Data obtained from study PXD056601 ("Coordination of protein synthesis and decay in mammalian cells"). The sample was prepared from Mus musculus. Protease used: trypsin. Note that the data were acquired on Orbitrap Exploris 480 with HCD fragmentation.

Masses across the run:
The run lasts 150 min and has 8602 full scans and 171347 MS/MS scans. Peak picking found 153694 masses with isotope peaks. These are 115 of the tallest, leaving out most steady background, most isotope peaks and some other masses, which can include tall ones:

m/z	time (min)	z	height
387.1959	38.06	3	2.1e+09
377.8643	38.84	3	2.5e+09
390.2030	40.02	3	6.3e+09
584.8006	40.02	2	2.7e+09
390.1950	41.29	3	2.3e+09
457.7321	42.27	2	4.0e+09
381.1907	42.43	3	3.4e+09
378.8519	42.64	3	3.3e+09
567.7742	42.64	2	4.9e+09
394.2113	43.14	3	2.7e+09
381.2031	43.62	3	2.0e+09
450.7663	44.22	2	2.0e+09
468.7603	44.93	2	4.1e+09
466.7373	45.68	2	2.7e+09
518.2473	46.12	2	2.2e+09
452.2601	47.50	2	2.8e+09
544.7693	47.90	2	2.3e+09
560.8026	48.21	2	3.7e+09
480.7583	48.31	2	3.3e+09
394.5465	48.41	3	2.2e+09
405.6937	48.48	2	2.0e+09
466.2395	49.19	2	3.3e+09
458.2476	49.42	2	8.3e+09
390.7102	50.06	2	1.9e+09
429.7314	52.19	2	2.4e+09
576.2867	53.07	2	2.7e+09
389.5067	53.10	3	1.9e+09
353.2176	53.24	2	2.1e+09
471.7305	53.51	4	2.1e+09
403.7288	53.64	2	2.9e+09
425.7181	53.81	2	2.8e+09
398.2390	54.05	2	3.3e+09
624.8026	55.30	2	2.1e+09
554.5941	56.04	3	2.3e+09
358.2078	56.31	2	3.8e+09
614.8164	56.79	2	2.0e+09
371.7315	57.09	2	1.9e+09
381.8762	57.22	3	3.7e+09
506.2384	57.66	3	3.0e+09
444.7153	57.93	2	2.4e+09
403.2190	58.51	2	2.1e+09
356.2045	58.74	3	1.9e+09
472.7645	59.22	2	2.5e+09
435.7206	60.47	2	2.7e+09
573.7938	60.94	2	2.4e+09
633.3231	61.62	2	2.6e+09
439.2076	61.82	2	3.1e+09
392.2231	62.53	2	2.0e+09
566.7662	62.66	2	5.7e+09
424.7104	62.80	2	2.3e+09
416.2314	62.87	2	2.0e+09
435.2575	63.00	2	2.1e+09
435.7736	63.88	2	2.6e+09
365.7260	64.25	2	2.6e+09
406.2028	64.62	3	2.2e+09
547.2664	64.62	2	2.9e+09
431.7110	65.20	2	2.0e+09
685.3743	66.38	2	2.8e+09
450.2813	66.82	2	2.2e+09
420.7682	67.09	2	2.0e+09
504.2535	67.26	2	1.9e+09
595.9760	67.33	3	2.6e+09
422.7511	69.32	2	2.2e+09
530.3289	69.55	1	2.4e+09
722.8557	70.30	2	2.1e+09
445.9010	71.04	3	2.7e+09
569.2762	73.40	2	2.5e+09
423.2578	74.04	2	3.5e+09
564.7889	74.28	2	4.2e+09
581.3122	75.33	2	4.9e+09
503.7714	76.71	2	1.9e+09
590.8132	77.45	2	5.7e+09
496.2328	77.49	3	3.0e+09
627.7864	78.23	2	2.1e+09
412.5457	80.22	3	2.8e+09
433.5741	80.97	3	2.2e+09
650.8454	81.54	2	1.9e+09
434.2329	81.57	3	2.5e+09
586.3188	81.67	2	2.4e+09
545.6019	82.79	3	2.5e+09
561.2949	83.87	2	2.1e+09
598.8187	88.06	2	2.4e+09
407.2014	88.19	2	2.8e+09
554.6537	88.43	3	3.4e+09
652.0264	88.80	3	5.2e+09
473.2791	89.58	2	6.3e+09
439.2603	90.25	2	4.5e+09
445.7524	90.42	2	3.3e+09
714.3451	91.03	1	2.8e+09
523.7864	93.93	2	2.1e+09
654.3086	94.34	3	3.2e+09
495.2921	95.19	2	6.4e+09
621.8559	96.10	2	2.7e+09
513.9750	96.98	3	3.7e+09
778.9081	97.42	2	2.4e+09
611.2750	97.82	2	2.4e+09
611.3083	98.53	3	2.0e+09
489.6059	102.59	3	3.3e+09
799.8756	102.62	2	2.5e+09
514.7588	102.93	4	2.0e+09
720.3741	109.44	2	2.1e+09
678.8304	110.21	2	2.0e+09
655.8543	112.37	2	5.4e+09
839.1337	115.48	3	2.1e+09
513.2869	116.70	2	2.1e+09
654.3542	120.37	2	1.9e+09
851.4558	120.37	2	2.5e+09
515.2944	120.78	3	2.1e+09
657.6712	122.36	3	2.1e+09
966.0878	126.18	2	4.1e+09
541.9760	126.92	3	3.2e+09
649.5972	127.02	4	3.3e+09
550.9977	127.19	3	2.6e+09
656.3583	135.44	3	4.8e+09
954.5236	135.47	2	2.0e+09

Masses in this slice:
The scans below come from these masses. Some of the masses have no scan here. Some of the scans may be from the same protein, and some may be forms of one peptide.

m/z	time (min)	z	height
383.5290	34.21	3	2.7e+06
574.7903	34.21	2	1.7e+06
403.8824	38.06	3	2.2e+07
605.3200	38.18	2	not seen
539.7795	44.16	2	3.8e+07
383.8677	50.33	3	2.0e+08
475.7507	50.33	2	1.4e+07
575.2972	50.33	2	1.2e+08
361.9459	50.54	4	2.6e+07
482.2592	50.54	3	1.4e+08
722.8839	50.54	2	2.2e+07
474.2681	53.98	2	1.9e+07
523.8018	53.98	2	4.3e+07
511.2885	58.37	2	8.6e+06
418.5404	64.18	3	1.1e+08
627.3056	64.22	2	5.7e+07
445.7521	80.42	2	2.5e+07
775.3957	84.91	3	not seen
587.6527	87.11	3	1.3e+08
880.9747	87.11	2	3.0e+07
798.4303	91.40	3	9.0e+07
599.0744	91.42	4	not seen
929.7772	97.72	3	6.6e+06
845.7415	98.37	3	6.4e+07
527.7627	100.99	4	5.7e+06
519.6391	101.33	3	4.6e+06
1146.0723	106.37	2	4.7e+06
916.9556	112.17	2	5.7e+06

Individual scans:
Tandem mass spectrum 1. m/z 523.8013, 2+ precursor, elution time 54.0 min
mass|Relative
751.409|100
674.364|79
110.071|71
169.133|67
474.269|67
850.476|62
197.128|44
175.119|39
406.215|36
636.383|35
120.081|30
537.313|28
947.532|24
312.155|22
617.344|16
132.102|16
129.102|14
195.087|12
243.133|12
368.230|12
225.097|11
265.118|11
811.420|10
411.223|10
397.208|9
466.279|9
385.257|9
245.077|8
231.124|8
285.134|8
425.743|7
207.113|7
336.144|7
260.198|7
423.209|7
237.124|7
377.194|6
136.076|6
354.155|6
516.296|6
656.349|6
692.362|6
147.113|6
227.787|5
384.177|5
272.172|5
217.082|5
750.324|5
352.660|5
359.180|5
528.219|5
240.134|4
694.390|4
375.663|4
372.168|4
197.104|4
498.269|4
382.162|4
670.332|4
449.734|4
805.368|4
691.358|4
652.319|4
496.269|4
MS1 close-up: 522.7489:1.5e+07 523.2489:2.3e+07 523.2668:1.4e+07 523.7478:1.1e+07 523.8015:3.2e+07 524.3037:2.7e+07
Ion assignments: 175.119 (y1), 466.279 (y3), 537.313 (y4), 636.383 (y5), 751.409 (y6), 850.476 (y7), 425.743 (y7^2), 947.532 (y8), 474.269 (y8^2), 197.128 (b2), 411.223 (b4), 169.133 (a2), 312.155 (internal PVD), 136.076 (immonium Y)
Ranked matches:
* VPVDVAYKR: 99%

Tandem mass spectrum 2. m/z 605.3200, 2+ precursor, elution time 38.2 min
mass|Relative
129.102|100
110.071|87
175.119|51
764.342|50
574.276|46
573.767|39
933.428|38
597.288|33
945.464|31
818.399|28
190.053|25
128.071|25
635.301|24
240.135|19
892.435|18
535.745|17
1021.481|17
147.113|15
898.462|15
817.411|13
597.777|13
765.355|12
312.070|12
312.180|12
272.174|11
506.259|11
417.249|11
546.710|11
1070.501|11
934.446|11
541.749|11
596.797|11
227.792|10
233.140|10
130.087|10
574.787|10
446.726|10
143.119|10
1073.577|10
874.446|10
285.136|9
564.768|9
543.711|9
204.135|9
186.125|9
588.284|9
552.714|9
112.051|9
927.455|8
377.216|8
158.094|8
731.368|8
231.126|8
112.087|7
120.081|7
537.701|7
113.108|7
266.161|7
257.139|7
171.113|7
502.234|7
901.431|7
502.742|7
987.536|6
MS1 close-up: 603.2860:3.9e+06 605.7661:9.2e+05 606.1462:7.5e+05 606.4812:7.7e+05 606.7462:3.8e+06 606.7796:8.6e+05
Ion assignments: 175.119 (y1), 312.180 (y2), 898.462 (b7), 158.094 (y1-NH3), 596.797 (precursor-NH3^2), 110.071 (immonium H), 112.087 (immonium R-NH3)
Ranked matches:
* LQRLEEEHR: 90%

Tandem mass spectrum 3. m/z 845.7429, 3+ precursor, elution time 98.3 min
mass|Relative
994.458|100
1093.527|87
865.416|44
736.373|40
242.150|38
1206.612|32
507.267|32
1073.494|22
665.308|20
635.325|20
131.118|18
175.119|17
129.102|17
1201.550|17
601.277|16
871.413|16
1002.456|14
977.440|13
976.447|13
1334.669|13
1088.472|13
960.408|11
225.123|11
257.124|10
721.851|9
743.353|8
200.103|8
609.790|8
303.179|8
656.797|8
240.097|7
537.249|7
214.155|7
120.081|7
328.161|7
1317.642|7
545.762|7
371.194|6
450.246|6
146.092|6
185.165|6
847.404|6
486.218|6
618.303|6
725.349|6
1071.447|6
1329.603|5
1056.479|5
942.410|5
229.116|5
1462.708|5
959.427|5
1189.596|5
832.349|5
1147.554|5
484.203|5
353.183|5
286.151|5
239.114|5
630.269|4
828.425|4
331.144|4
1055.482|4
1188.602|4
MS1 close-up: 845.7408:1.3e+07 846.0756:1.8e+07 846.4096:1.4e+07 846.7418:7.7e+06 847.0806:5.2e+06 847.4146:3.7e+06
Ion assignments: 175.119 (y1), 303.179 (y2), 450.246 (y3), 507.267 (y4), 635.325 (y5), 736.373 (y6), 865.416 (y7), 994.458 (y8), 1093.527 (y9), 1206.612 (y10), 1334.669 (y11), 242.150 (b2), 371.194 (b3), 486.218 (b4), 743.353 (b6), 871.413 (b7), 1002.456 (b8), 1073.494 (b9), 537.249 (b9^2), 1201.550 (b10), 601.277 (b10^2), 1329.603 (b11), 665.308 (b11^2), 721.851 (b12^2), 286.151 (y2-NH3), 618.303 (y5-NH3), 847.404 (y7-H2O), 976.447 (y8-H2O), 977.440 (y8-NH3), 1188.602 (y10-H2O), 1317.642 (y11-NH3), 225.123 (b2-NH3), 353.183 (b3-H2O), 725.349 (b6-H2O), 1055.482 (b9-H2O), 656.797 (b11-NH3^2), 214.155 (a2), 200.103 (internal AQ), 229.116 (internal VE), 257.124 (internal QQ), 328.161 (internal AQQ), 331.144 (internal QMA), 120.081 (immonium F), 1056.479 (b9-H2O M+1), 1189.596 (y10-H2O M+1)
Ranked matches:
* LQEDKEQMAQQLVEETQGFQR: 99%

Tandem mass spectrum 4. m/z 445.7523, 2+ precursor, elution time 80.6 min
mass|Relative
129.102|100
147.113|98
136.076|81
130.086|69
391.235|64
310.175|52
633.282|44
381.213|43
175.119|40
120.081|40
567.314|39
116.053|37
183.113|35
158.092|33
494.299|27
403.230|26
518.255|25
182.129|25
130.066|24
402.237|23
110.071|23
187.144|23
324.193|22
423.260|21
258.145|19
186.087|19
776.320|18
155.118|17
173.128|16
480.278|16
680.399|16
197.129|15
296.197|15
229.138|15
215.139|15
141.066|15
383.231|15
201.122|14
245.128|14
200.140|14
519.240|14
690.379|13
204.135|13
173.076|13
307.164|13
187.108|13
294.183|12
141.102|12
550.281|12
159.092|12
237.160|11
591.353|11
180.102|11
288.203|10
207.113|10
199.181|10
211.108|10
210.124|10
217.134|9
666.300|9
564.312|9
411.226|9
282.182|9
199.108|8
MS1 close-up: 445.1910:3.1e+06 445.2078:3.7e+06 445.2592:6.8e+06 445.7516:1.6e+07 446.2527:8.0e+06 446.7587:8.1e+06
Against scan 1, this peptide measures about 156.10 Da lighter. Recurring here: that scan's b2 and b4. Moved by the same mass: that scan's y3 to 310.175 (y2 here), y4 to 381.213 (y3 here), y5 to 480.278 (y4 here).
Ion assignments: 147.113 (y1), 310.175 (y2), 381.213 (y3), 480.278 (y4), 197.129 (b2), 296.197 (b3), 411.226 (b4), 129.102 (y1-H2O), 130.086 (y1-NH3), 383.231 (a4), 136.076 (immonium Y)
Ranked matches:
* VPVDVAYK: 99%

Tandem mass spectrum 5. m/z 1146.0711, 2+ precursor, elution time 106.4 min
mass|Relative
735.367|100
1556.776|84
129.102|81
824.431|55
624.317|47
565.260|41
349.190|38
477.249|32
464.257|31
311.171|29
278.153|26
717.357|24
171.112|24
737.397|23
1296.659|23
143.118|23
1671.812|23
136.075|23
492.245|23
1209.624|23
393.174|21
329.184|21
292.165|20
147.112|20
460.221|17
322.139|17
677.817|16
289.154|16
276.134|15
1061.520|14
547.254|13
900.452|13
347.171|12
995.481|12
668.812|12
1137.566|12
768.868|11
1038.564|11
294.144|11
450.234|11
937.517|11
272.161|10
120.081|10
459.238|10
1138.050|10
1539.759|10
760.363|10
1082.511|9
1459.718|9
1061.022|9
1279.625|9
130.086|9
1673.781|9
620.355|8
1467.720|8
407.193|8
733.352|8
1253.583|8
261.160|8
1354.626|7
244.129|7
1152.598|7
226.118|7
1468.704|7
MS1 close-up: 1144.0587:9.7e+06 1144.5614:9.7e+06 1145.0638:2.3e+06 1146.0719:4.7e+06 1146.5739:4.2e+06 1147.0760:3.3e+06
Ion assignments: 147.112 (y1), 278.153 (y2), 349.190 (y3), 477.249 (y4), 624.317 (y5), 737.397 (y6), 824.431 (y7), 937.517 (y8), 1038.564 (y9), 1152.598 (y10), 1209.624 (y11), 1296.659 (y12), 1459.718 (y13), 1556.776 (y14), 1671.812 (y15), 900.452 (y16^2), 1061.022 (y19^2), 171.112 (b2), 272.161 (b3), 329.184 (b4), 492.245 (b5), 735.367 (b7), 995.481 (b9), 1082.511 (b10), 1253.583 (b12), 1354.626 (b13), 677.817 (b13^2), 1467.720 (b14), 129.102 (y1-H2O), 130.086 (y1-NH3), 459.238 (y4-H2O), 460.221 (y4-NH3), 1279.625 (y12-NH3), 1539.759 (y14-NH3), 311.171 (b4-H2O), 717.357 (b7-H2O), 668.812 (b13-H2O^2), 768.868 (b15-H2O^2), 143.118 (a2), 1137.566 (precursor-NH3^2), 244.129 (internal KD), 261.160 (internal LF), 276.134 (internal FQ), 292.165 (internal YK), 322.139 (internal TGY), 347.171 (internal FQA), 407.193 (internal YKD), 450.234 (internal TGYK), 120.081 (immonium F), 136.075 (immonium Y), 1061.520 (y19^2 M+1)
Ranked matches:
* AVTGYKDPYSGNTISLFQAMK: 99%

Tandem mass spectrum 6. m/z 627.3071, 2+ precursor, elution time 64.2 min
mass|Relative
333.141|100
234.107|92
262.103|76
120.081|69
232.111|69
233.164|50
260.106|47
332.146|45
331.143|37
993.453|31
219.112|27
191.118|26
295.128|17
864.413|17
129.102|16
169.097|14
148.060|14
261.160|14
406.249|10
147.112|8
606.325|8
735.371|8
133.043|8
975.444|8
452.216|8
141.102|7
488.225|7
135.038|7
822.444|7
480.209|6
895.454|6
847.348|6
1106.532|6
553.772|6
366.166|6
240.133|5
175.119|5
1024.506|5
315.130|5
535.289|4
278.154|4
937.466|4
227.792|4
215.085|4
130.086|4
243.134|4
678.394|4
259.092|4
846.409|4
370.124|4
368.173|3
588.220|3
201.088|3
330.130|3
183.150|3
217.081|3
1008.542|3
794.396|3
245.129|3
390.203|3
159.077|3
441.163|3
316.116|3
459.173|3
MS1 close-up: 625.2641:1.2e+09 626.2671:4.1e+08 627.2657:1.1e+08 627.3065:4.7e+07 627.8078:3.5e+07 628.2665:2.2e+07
Ion assignments: 147.112 (y1), 278.154 (y2), 406.249 (y3), 535.289 (y4), 606.325 (y5), 735.371 (y6), 864.413 (y7), 993.453 (y8), 1106.532 (y9), 553.772 (y9^2), 261.160 (b2), 390.203 (b3), 129.102 (y1-H2O), 130.086 (y1-NH3), 846.409 (y7-H2O), 975.444 (y8-H2O), 488.225 (y8-H2O^2), 233.164 (a2), 330.130 (internal EEA), 459.173 (internal EEEA), 120.081 (immonium F)
Ranked matches:
* FLEEEAEKMK: 99%

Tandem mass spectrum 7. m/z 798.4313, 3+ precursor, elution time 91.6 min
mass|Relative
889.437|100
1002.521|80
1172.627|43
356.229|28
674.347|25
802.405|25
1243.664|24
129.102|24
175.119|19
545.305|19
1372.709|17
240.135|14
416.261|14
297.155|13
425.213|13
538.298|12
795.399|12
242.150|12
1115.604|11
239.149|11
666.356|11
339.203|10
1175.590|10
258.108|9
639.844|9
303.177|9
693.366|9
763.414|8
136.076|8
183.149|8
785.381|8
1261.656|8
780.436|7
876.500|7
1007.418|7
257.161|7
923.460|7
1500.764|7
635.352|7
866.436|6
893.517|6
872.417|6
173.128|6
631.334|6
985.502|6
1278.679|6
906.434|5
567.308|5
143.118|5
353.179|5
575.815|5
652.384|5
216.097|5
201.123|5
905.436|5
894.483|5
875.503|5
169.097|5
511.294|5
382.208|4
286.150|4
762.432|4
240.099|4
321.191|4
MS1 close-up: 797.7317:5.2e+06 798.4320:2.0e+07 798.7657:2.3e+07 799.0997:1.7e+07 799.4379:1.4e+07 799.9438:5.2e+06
Ion assignments: 175.119 (y1), 303.177 (y2), 416.261 (y3), 545.305 (y4), 674.347 (y5), 802.405 (y6), 889.437 (y7), 1002.521 (y8), 1115.604 (y9), 1172.627 (y10), 1243.664 (y11), 1372.709 (y12), 1500.764 (y13), 257.161 (b2), 356.229 (b3), 780.436 (b7), 893.517 (b8), 511.294 (b9^2), 575.815 (b10^2), 1278.679 (b12), 639.844 (b12^2), 286.150 (y2-NH3), 785.381 (y6-NH3), 872.417 (y7-NH3), 985.502 (y8-NH3), 239.149 (b2-H2O), 240.135 (b2-NH3), 339.203 (b3-NH3), 635.352 (b6-NH3), 762.432 (b7-H2O), 763.414 (b7-NH3), 382.208 (b7-NH3^2), 875.503 (b8-H2O), 876.500 (b8-NH3), 1261.656 (b12-NH3), 631.334 (b12-NH3^2), 169.097 (internal PA), 173.128 (internal LS-CO), 201.123 (internal LS), 216.097 (internal SQ), 240.099 (internal QE-H2O), 242.150 (internal QL), 258.108 (internal QE), 297.155 (internal PAQ), 425.213 (internal PAQQ), 538.298 (internal PAQQL), 666.356 (internal PAQQLQ)
Ranked matches:
* QKVPAQQLQEAGILSQEELQR: 99%

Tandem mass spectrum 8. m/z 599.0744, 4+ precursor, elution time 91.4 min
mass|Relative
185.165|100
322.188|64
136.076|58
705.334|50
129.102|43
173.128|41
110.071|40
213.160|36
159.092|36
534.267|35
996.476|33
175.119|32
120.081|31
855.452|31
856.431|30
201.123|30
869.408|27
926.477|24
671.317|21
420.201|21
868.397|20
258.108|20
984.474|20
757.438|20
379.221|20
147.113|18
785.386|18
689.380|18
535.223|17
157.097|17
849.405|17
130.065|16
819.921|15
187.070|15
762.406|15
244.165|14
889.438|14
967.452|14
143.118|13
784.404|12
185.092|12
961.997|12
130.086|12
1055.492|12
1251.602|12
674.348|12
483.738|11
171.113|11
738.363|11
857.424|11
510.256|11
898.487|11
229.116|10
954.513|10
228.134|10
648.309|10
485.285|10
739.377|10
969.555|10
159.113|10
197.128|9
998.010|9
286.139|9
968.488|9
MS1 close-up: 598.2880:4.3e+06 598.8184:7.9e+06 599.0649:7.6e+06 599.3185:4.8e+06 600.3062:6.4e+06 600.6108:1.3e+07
Same neutral mass as scan 7, in a different charge state and at about the same time. Recurring here: scan 7's y1, y5 and y7.
Ion assignments: 175.119 (y1), 674.348 (y5), 889.438 (y7), 784.404 (y6-H2O), 785.386 (y6-NH3), 926.477 (y16-H2O^2), 961.997 (y17-H2O^2), 120.081 (b2-H2O^2)
Ranked matches:
* QKVPAQQLQEAGILSQEELQR: 60%
Probable co-eluting peptide: SPDNKPVWYGLDMNR (3+), giving 185.092 (b2), 420.201 (y3), 648.309 (y5), 705.334 (y6), 868.397 (y7)

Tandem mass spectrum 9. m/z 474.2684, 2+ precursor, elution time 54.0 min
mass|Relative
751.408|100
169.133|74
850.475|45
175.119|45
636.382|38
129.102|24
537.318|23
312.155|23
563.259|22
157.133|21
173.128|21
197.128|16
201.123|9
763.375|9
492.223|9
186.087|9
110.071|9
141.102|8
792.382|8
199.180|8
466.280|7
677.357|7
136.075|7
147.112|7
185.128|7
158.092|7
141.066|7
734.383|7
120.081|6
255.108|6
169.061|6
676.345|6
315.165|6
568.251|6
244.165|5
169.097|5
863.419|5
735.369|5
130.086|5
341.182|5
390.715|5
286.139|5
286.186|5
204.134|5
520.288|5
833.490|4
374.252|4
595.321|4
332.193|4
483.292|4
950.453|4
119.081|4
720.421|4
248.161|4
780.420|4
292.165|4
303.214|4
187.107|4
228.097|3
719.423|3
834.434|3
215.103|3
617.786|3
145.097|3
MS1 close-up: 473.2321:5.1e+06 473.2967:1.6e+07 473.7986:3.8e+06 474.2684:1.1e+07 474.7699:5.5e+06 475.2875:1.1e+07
Relative to scan 1, this peptide measures about 99.07 Da lighter. The two peak together, so the shorter may have broken off the longer in the ion source. The peaks in common include scan 1's y1, y3, y4, y5, y6 and y7. Shifted by that mass: scan 1's b4 to 312.155 (b3 here).
Ion assignments: 175.119 (y1), 303.214 (y2), 466.280 (y3), 537.318 (y4), 636.382 (y5), 751.408 (y6), 850.475 (y7), 197.128 (b2), 312.155 (b3), 158.092 (y1-NH3), 286.186 (y2-NH3), 520.288 (y4-NH3), 734.383 (y6-NH3), 169.133 (a2), 187.107 (internal VD-CO), 215.103 (internal VD), 286.139 (internal DVA), 292.165 (internal YK), 136.075 (immonium Y)
Ranked matches:
* PVDVAYKR: 99%

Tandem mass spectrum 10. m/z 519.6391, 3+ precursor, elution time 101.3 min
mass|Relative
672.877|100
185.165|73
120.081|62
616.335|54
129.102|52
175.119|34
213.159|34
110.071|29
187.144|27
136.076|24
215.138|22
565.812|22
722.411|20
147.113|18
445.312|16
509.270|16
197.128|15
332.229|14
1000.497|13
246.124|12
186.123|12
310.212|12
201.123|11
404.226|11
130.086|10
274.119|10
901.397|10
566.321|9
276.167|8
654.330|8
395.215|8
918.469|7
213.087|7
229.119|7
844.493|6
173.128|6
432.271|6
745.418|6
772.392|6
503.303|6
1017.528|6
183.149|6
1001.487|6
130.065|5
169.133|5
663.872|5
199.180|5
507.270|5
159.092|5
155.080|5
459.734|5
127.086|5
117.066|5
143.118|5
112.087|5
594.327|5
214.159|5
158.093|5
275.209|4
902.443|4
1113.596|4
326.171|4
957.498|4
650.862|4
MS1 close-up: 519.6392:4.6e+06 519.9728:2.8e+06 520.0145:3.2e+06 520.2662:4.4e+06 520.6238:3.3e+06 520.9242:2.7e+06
Ion assignments: 175.119 (y1), 432.271 (y3), 395.215 (y6^2), 918.469 (y7), 459.734 (y7^2), 1017.528 (y8), 509.270 (y8^2), 565.812 (y9^2), 616.335 (y10^2), 672.877 (y11^2), 722.411 (y12^2), 213.159 (b2), 158.093 (y1-NH3), 772.392 (y6-NH3), 1000.497 (y8-NH3), 1113.596 (y9-NH3), 663.872 (y11-H2O^2), 185.165 (a2), 187.144 (internal IT-CO), 197.128 (internal IT-H2O), 201.123 (internal VE-CO), 215.138 (internal IT), 229.119 (internal VE), 112.087 (immonium R-NH3)
Ranked matches:
* IVITIVEEVETRR: 99%

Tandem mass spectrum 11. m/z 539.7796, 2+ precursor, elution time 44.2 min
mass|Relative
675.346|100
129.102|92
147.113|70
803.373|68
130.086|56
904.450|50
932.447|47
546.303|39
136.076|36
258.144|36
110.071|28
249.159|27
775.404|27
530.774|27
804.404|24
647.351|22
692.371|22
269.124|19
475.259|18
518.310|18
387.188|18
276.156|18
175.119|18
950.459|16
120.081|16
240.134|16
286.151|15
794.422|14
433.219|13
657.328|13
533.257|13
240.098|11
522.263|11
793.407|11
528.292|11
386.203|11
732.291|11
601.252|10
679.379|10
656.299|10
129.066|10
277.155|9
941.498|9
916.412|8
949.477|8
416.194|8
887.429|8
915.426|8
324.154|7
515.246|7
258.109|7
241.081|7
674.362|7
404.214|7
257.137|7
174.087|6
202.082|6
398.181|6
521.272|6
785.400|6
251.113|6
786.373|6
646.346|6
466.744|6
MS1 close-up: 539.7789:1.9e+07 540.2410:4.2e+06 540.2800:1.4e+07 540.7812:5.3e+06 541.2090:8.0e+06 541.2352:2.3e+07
Ion assignments: 147.113 (y1), 276.156 (y2), 404.214 (y3), 533.257 (y4), 646.346 (y5), 793.407 (y6), 475.259 (y7^2), 286.151 (b2), 433.219 (b3), 546.303 (b4), 675.346 (b5), 932.447 (b7), 129.102 (y1-H2O), 130.086 (y1-NH3), 258.144 (y2-H2O), 386.203 (y3-H2O), 387.188 (y3-NH3), 515.246 (y4-H2O), 775.404 (y6-H2O), 466.744 (y7-NH3^2), 269.124 (b2-NH3), 416.194 (b3-NH3), 528.292 (b4-H2O), 657.328 (b5-H2O), 785.400 (b6-H2O), 786.373 (b6-NH3), 915.426 (b7-NH3), 518.310 (a4), 647.351 (a5), 904.450 (a7), 530.774 (precursor-H2O^2), 240.098 (internal EQ-H2O), 258.109 (internal EQ), 120.081 (immonium F)
Ranked matches:
* ERFIEQEK: 99%

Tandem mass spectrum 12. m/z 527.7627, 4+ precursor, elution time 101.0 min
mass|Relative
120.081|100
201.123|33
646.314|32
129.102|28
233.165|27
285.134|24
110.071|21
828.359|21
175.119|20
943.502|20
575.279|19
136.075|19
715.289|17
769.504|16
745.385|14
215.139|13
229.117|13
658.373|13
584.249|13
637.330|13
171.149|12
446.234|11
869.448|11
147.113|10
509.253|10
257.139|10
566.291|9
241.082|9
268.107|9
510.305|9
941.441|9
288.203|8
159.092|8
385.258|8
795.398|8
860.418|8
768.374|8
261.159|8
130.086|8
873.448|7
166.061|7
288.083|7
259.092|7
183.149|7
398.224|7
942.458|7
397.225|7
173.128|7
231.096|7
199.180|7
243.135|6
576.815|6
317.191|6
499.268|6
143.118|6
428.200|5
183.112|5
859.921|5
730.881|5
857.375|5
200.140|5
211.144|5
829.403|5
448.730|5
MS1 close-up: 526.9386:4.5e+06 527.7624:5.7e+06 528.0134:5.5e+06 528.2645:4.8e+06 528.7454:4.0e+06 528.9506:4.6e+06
Ion assignments: 175.119 (y1), 317.191 (y3), 446.234 (y4), 575.279 (y5), 646.314 (y6), 745.385 (y7), 873.448 (y8), 730.881 (y13^2), 795.398 (y14^2), 859.921 (y15^2), 261.159 (b2), 233.165 (a2), 120.081 (immonium F), 860.418 (y15^2 M+1)
Ranked matches:
* FLEEEAEKMKQVAEEAAR: 99%

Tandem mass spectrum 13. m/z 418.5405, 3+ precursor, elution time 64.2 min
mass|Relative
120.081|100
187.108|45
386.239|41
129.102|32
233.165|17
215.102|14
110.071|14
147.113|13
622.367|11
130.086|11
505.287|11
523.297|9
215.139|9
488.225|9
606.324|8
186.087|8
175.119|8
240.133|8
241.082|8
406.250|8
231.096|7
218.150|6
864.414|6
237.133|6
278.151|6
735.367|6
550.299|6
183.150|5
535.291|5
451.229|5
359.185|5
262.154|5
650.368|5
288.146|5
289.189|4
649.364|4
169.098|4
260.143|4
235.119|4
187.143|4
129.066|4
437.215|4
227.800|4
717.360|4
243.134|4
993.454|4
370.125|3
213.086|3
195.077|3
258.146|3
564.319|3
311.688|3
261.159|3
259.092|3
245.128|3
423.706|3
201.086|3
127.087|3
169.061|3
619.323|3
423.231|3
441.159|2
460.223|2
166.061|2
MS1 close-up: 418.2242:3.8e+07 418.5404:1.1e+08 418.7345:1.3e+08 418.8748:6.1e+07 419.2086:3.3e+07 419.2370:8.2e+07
The same neutral mass as scan 6, at another charge and at about the same time. Recurring here: scan 6's y1, y2, y3, y4, y5, y6, y7 and y8.
Ion assignments: 147.113 (y1), 278.151 (y2), 406.250 (y3), 535.291 (y4), 606.324 (y5), 735.367 (y6), 864.414 (y7), 993.454 (y8), 261.159 (b2), 129.102 (y1-H2O), 130.086 (y1-NH3), 260.143 (y2-H2O), 717.360 (y6-H2O), 359.185 (y6-H2O^2), 423.706 (y7-H2O^2), 488.225 (y8-H2O^2), 233.165 (a2), 460.223 (internal AEKM), 120.081 (immonium F)
Ranked matches:
* FLEEEAEKMK: 99%

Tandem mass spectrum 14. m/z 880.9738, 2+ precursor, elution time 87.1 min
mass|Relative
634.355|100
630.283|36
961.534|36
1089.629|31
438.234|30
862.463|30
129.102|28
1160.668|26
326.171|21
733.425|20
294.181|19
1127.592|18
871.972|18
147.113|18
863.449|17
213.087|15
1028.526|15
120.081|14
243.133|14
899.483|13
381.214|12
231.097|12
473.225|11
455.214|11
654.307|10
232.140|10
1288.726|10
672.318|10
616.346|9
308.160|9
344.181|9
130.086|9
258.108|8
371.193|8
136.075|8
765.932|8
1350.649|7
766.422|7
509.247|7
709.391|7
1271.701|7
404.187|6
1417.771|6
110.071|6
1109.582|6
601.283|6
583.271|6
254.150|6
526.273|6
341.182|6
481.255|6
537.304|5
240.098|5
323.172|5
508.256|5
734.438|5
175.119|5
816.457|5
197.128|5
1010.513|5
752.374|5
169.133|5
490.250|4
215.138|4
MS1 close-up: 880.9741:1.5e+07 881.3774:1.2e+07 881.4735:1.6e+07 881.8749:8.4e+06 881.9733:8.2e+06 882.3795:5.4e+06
Ion assignments: 147.113 (y1), 294.181 (y2), 381.214 (y3), 438.234 (y4), 537.304 (y5), 634.355 (y6), 733.425 (y7), 862.463 (y8), 961.534 (y9), 1089.629 (y10), 1160.668 (y11), 1288.726 (y12), 1417.771 (y13), 709.391 (y13^2), 765.932 (y14^2), 816.457 (y15^2), 231.097 (b2), 344.181 (b3), 473.225 (b4), 601.283 (b5), 672.318 (b6), 899.483 (b8), 1028.526 (b9), 1127.592 (b10), 129.102 (y1-H2O), 130.086 (y1-NH3), 616.346 (y6-H2O), 1271.701 (y12-NH3), 213.087 (b2-H2O), 326.171 (b3-H2O), 455.214 (b4-H2O), 583.271 (b5-H2O), 654.307 (b6-H2O), 1010.513 (b9-H2O), 1109.582 (b10-H2O), 871.972 (precursor-H2O^2), 169.133 (internal VP-CO), 197.128 (internal VP), 215.138 (internal TL), 240.098 (internal EQ-H2O), 243.133 (internal LE), 254.150 (internal PVG), 258.108 (internal EQ), 341.182 (internal PVGS), 371.193 (internal LEQ), 120.081 (immonium F)
Ranked matches:
* ETLEQAKVEVPVGSFK: 99%

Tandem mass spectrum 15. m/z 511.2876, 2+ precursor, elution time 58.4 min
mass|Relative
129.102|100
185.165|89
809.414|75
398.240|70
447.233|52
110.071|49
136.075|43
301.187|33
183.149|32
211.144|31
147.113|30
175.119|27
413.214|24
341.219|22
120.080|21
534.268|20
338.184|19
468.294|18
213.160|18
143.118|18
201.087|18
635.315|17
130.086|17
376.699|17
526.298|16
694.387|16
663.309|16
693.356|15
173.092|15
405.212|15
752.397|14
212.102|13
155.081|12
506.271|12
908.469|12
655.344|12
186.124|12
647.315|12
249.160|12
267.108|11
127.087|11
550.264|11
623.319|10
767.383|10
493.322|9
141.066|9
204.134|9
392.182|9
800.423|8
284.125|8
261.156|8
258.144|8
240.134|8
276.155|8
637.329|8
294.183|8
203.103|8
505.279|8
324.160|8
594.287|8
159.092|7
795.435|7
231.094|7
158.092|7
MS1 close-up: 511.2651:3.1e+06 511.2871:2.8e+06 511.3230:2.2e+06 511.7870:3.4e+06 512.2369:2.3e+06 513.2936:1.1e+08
Ion assignments: 147.113 (y1), 276.155 (y2), 413.214 (y3), 526.298 (y4), 655.344 (y5), 752.397 (y6), 376.699 (y6^2), 809.414 (y7), 405.212 (y7^2), 213.160 (b2), 129.102 (y1-H2O), 130.086 (y1-NH3), 258.144 (y2-H2O), 637.329 (y5-H2O), 185.165 (a2), 284.125 (internal GPE), 110.071 (immonium H)
Ranked matches:
* LVGPELHEK: 99%

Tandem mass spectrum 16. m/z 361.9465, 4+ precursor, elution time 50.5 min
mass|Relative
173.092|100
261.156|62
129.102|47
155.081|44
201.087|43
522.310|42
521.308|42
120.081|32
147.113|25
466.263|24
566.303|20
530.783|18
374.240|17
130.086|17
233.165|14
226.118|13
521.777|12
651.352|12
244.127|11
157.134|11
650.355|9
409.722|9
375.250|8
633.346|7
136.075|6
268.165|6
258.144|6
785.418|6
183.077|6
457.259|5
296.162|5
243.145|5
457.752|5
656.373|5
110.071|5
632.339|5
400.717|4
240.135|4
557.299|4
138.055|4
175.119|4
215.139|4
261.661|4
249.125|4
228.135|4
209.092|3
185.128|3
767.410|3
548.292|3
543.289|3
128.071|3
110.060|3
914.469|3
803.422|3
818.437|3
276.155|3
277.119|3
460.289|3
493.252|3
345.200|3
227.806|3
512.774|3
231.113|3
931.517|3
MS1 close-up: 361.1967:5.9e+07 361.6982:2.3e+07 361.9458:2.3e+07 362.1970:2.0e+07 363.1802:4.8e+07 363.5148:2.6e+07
Ion assignments: 147.113 (y1), 276.155 (y2), 345.200 (y5^2), 818.437 (y6), 409.722 (y6^2), 931.517 (y7), 466.263 (y7^2), 530.783 (y8^2), 566.303 (y9^2), 201.087 (b2), 129.102 (y1-H2O), 130.086 (y1-NH3), 258.144 (y2-H2O), 400.717 (y6-H2O^2), 457.259 (y7-H2O^2), 457.752 (y7-NH3^2), 521.777 (y8-H2O^2), 557.299 (y9-H2O^2), 183.077 (b2-H2O), 296.162 (b3-H2O), 173.092 (a2), 543.289 (internal EREK)
Ranked matches:
* EAIAELEREKEK: 99%

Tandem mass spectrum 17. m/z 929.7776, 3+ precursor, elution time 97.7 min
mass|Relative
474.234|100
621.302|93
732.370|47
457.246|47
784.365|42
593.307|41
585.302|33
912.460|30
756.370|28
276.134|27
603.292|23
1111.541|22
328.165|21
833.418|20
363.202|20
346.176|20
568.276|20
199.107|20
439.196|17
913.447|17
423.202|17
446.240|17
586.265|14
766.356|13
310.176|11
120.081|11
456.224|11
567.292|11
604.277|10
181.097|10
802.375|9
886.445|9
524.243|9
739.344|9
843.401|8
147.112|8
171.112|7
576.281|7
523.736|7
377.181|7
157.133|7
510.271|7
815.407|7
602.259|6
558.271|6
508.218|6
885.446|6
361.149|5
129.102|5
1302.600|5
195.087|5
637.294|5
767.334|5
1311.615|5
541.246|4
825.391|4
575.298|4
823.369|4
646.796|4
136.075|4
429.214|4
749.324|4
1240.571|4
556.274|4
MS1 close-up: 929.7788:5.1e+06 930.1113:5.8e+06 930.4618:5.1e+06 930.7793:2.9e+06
Ion assignments: 885.446 (y7), 1111.541 (y9), 556.274 (y9^2), 1240.571 (y10), 1311.615 (y11), 524.243 (b11-NH3^2), 157.133 (a2), 120.081 (immonium F), 136.075 (immonium Y)
Ranked matches:
* ALPNGRDAPDGPSVEAEPEYTFEGLR: 60%

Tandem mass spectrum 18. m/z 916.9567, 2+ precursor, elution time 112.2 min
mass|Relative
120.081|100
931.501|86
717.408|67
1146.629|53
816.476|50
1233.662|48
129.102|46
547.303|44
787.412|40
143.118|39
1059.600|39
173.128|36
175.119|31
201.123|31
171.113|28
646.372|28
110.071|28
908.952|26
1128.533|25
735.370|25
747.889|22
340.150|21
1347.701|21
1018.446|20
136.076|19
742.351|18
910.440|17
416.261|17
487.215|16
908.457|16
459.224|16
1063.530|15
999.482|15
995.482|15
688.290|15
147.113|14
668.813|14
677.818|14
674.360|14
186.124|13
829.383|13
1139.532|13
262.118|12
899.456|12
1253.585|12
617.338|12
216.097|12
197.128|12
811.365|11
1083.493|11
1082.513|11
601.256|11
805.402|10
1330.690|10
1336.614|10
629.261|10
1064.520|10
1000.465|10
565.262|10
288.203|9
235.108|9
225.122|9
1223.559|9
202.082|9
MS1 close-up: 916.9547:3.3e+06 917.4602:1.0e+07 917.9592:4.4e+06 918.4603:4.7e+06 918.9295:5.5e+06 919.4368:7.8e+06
Against scan 5, the neutral mass is about 458.23 Da lighter. Recurring here: scan 5's b2, b7, b9, b10, b12 and b13^2.
Ion assignments: 171.113 (b2), 735.370 (b7), 995.482 (b9), 1082.513 (b10), 1139.532 (b11), 1253.585 (b12), 677.818 (b13^2), 1336.614 (b13-H2O), 668.813 (b13-H2O^2), 143.118 (a2), 120.081 (immonium F), 136.076 (immonium Y)
Ranked matches:
* AVTGYKDPYSGNTISLF: 80%

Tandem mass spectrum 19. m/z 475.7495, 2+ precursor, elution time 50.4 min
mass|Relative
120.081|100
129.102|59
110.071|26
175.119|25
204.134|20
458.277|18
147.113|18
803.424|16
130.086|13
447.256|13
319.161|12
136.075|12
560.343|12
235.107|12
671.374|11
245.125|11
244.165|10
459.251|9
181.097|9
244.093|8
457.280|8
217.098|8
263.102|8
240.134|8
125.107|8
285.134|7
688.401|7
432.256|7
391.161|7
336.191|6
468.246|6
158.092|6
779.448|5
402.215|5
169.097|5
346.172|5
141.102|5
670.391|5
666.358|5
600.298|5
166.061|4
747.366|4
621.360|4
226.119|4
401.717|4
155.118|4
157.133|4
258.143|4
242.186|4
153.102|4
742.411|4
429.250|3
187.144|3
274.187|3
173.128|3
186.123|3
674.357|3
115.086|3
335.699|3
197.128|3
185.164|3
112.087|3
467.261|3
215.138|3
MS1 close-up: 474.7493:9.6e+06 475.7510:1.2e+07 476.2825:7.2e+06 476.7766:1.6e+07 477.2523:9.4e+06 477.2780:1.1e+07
Ion assignments: 147.113 (y1), 204.134 (y2), 319.161 (y3), 447.256 (y4), 560.343 (y5), 688.401 (y6), 803.424 (y7), 402.215 (y7^2), 263.102 (b2), 391.161 (b3), 747.366 (b6), 129.102 (y1-H2O), 130.086 (y1-NH3), 186.123 (y2-H2O), 429.250 (y4-H2O), 670.391 (y6-H2O), 671.374 (y6-NH3), 335.699 (y6-H2O^2), 336.191 (y6-NH3^2), 235.107 (a2), 242.186 (internal LK), 244.093 (internal DQ), 120.081 (immonium F)
Ranked matches:
* FDQLKDGK: 99%

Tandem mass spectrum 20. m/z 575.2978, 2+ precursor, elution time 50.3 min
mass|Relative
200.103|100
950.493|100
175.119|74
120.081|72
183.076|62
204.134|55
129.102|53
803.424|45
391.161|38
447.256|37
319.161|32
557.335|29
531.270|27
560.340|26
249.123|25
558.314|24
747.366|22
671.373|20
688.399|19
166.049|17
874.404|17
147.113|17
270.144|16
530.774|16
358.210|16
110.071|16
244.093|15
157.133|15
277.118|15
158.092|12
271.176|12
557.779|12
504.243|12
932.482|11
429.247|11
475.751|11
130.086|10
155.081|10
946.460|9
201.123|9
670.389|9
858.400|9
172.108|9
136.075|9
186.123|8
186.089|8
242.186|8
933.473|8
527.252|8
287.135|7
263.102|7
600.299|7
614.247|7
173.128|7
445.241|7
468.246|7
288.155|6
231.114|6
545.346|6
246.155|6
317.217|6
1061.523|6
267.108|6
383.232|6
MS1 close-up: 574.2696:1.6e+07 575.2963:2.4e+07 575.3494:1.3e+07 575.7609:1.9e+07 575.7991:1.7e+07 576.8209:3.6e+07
Relative to scan 19, the neutral mass is about 199.10 Da heavier. The two peak together, so the shorter may have broken off the longer in the ion source. The peaks in common include scan 19's y1, y2, y3, y4, y5, y6 and y7. Moved by the same mass: that scan's b6 to 946.460 (b8 here).
Ion assignments: 147.113 (y1), 204.134 (y2), 319.161 (y3), 447.256 (y4), 560.340 (y5), 688.399 (y6), 803.424 (y7), 950.493 (y8), 475.751 (y8^2), 200.103 (b2), 946.460 (b8), 129.102 (y1-H2O), 130.086 (y1-NH3), 186.123 (y2-H2O), 429.247 (y4-H2O), 670.389 (y6-H2O), 671.373 (y6-NH3), 932.482 (y8-H2O), 933.473 (y8-NH3), 1061.523 (y9-NH3), 530.774 (y9-H2O^2), 531.270 (y9-NH3^2), 183.076 (b2-NH3), 172.108 (a2), 242.186 (internal LK), 244.093 (internal DQ), 263.102 (internal FD), 391.161 (internal QFD), 504.243 (internal FDQL), 120.081 (immonium F)
Ranked matches:
* AQFDQLKDGK: 99%

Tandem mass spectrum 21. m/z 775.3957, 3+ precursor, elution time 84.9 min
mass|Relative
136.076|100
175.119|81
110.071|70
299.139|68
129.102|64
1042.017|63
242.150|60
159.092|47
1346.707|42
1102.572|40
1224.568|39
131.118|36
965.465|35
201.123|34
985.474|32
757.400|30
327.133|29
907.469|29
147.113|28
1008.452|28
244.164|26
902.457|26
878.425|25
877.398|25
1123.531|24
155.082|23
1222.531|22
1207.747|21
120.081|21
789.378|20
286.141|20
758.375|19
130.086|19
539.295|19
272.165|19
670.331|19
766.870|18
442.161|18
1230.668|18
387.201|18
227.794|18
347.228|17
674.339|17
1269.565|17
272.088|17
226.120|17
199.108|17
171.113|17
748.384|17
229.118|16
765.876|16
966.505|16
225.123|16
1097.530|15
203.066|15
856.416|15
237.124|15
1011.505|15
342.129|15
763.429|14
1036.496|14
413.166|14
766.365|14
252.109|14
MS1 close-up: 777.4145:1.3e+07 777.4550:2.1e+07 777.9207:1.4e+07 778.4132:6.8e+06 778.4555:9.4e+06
Ion assignments: 175.119 (y1), 789.378 (y6), 902.457 (y7), 1102.572 (y9), 1230.668 (y10), 985.474 (y16^2), 1042.017 (y17^2), 242.150 (b2), 1011.505 (b17^2), 1097.530 (y18-NH3^2), 225.123 (b2-NH3), 110.071 (immonium H)
Ranked matches:
* LQLEETDHQKSILDEELQR: 99%

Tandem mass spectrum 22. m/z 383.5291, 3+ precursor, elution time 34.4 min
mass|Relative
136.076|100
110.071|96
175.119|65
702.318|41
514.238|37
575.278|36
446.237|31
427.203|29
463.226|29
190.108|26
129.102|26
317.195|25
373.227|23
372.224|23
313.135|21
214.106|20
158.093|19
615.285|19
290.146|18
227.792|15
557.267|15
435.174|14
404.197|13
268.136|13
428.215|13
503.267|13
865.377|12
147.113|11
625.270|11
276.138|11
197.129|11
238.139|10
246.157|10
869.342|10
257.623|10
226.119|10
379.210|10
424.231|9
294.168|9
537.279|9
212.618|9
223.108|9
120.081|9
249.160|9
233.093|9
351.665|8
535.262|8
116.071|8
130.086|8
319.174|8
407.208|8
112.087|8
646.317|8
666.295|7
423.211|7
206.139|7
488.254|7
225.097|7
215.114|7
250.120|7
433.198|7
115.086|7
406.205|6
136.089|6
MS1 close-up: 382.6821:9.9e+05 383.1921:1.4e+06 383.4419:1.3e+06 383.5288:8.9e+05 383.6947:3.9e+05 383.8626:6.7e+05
Relative to scan 12, the neutral mass is about 959.46 Da lighter. Shared peaks include that scan's y1, y3, y4, y5 and y6.
Ion assignments: 175.119 (y1), 246.157 (y2), 317.195 (y3), 446.237 (y4), 575.278 (y5), 646.317 (y6), 276.138 (b2), 404.197 (b3), 503.267 (b4), 158.093 (y1-NH3), 428.215 (y8-H2O^2), 112.087 (immonium R-NH3)
Ranked matches:
* M[+15.9949]KQVAEEAAR: 99%
Probable co-eluting peptide: RHESDEDSLGSSGR (4+), giving 294.168 (b2), 319.174 (y3), 406.205 (y4), 423.211 (b3), 463.226 (y5), 625.270 (b5), 869.342 (b7)

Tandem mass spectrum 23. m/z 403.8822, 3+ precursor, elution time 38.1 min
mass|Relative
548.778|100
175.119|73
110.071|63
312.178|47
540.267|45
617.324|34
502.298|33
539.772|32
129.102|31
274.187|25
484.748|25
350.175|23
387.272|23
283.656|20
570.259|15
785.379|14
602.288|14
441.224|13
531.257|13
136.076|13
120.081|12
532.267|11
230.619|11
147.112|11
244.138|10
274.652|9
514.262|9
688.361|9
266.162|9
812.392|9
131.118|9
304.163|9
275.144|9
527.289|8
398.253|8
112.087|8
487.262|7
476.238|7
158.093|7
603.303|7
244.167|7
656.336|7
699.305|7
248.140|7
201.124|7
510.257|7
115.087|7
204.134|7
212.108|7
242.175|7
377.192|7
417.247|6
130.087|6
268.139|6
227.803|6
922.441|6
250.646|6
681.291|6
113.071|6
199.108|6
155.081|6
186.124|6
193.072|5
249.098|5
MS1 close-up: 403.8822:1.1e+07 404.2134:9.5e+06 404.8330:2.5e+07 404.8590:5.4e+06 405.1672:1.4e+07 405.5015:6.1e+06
Ion assignments: 175.119 (y1), 312.178 (y2), 441.224 (y3), 570.259 (y4), 699.305 (y5), 812.392 (y6), 484.748 (y7^2), 548.778 (y8^2), 398.253 (b3), 158.093 (y1-NH3), 212.108 (y3-H2O^2), 681.291 (y5-H2O), 476.238 (y7-NH3^2), 539.772 (y8-H2O^2), 540.267 (y8-NH3^2), 110.071 (immonium H), 112.087 (immonium R-NH3)
Ranked matches:
* LQRLEEEHR: 99%
Probable co-eluting peptide: HKQEADDIVR (3+), giving 266.162 (b2), 274.187 (y2), 387.272 (y3), 502.298 (y4), 617.324 (y5), 688.361 (y6)

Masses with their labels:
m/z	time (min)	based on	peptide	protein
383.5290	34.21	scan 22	M[+15.9949]KQVAEEAAR	Plec
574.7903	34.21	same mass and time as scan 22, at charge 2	M[+15.9949]KQVAEEAAR	Plec
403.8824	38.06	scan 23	LQRLEEEHR	Plec
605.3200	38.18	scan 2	LQRLEEEHR	Plec
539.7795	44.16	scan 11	ERFIEQEK	Plec
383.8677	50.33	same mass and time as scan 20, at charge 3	AQFDQLKDGK	Plec
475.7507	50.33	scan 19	FDQLKDGK	Plec
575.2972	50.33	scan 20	AQFDQLKDGK	Plec
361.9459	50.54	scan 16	EAIAELEREKEK	Plec
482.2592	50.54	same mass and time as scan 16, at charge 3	EAIAELEREKEK	Plec
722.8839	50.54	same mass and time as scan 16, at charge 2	EAIAELEREKEK	Plec
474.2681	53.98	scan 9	PVDVAYKR	Plec
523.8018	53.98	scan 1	VPVDVAYKR	Plec
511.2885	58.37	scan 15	LVGPELHEK	Plec
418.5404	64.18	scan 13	FLEEEAEKMK	Plec
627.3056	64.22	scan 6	FLEEEAEKMK	Plec
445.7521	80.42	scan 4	VPVDVAYK	Plec
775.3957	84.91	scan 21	LQLEETDHQKSILDEELQR	Plec
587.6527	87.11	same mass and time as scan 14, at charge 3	ETLEQAKVEVPVGSFK	Plec
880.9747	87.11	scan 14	ETLEQAKVEVPVGSFK	Plec
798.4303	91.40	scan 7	QKVPAQQLQEAGILSQEELQR	Plec
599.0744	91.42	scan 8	QKVPAQQLQEAGILSQEELQR (uncertain)	Plec, if the peptide is right
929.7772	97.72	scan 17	ALPNGRDAPDGPSVEAEPEYTFEGLR (uncertain)	Plec, if the peptide is right
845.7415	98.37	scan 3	LQEDKEQMAQQLVEETQGFQR	Plec
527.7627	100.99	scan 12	FLEEEAEKMKQVAEEAAR	Plec
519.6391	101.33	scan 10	IVITIVEEVETRR	Plec
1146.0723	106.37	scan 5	AVTGYKDPYSGNTISLFQAMK	Plec
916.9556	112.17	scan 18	AVTGYKDPYSGNTISLF (uncertain)	Plec, if the peptide is right

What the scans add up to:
- Scans 1, 2, 3, 4, 5, 6, 7, 9, 10, 11, 12, 13, 14, 15, 16, 19, 20, 21, 22 and 23: 18 peptides of Plectin (Plec, Q9QXS1). These scans cover residues 2338-2356, 2410-2427, 2491-2511, 2595-2606, 2651-2658, 2743-2751, 2795-2815, 2968-2976, 3230-3238, 3376-3391, 3431-3443, 3470-3479 and 3576-3596 of its 4691 residues. Scans 8, 17 and 18 may belong here too.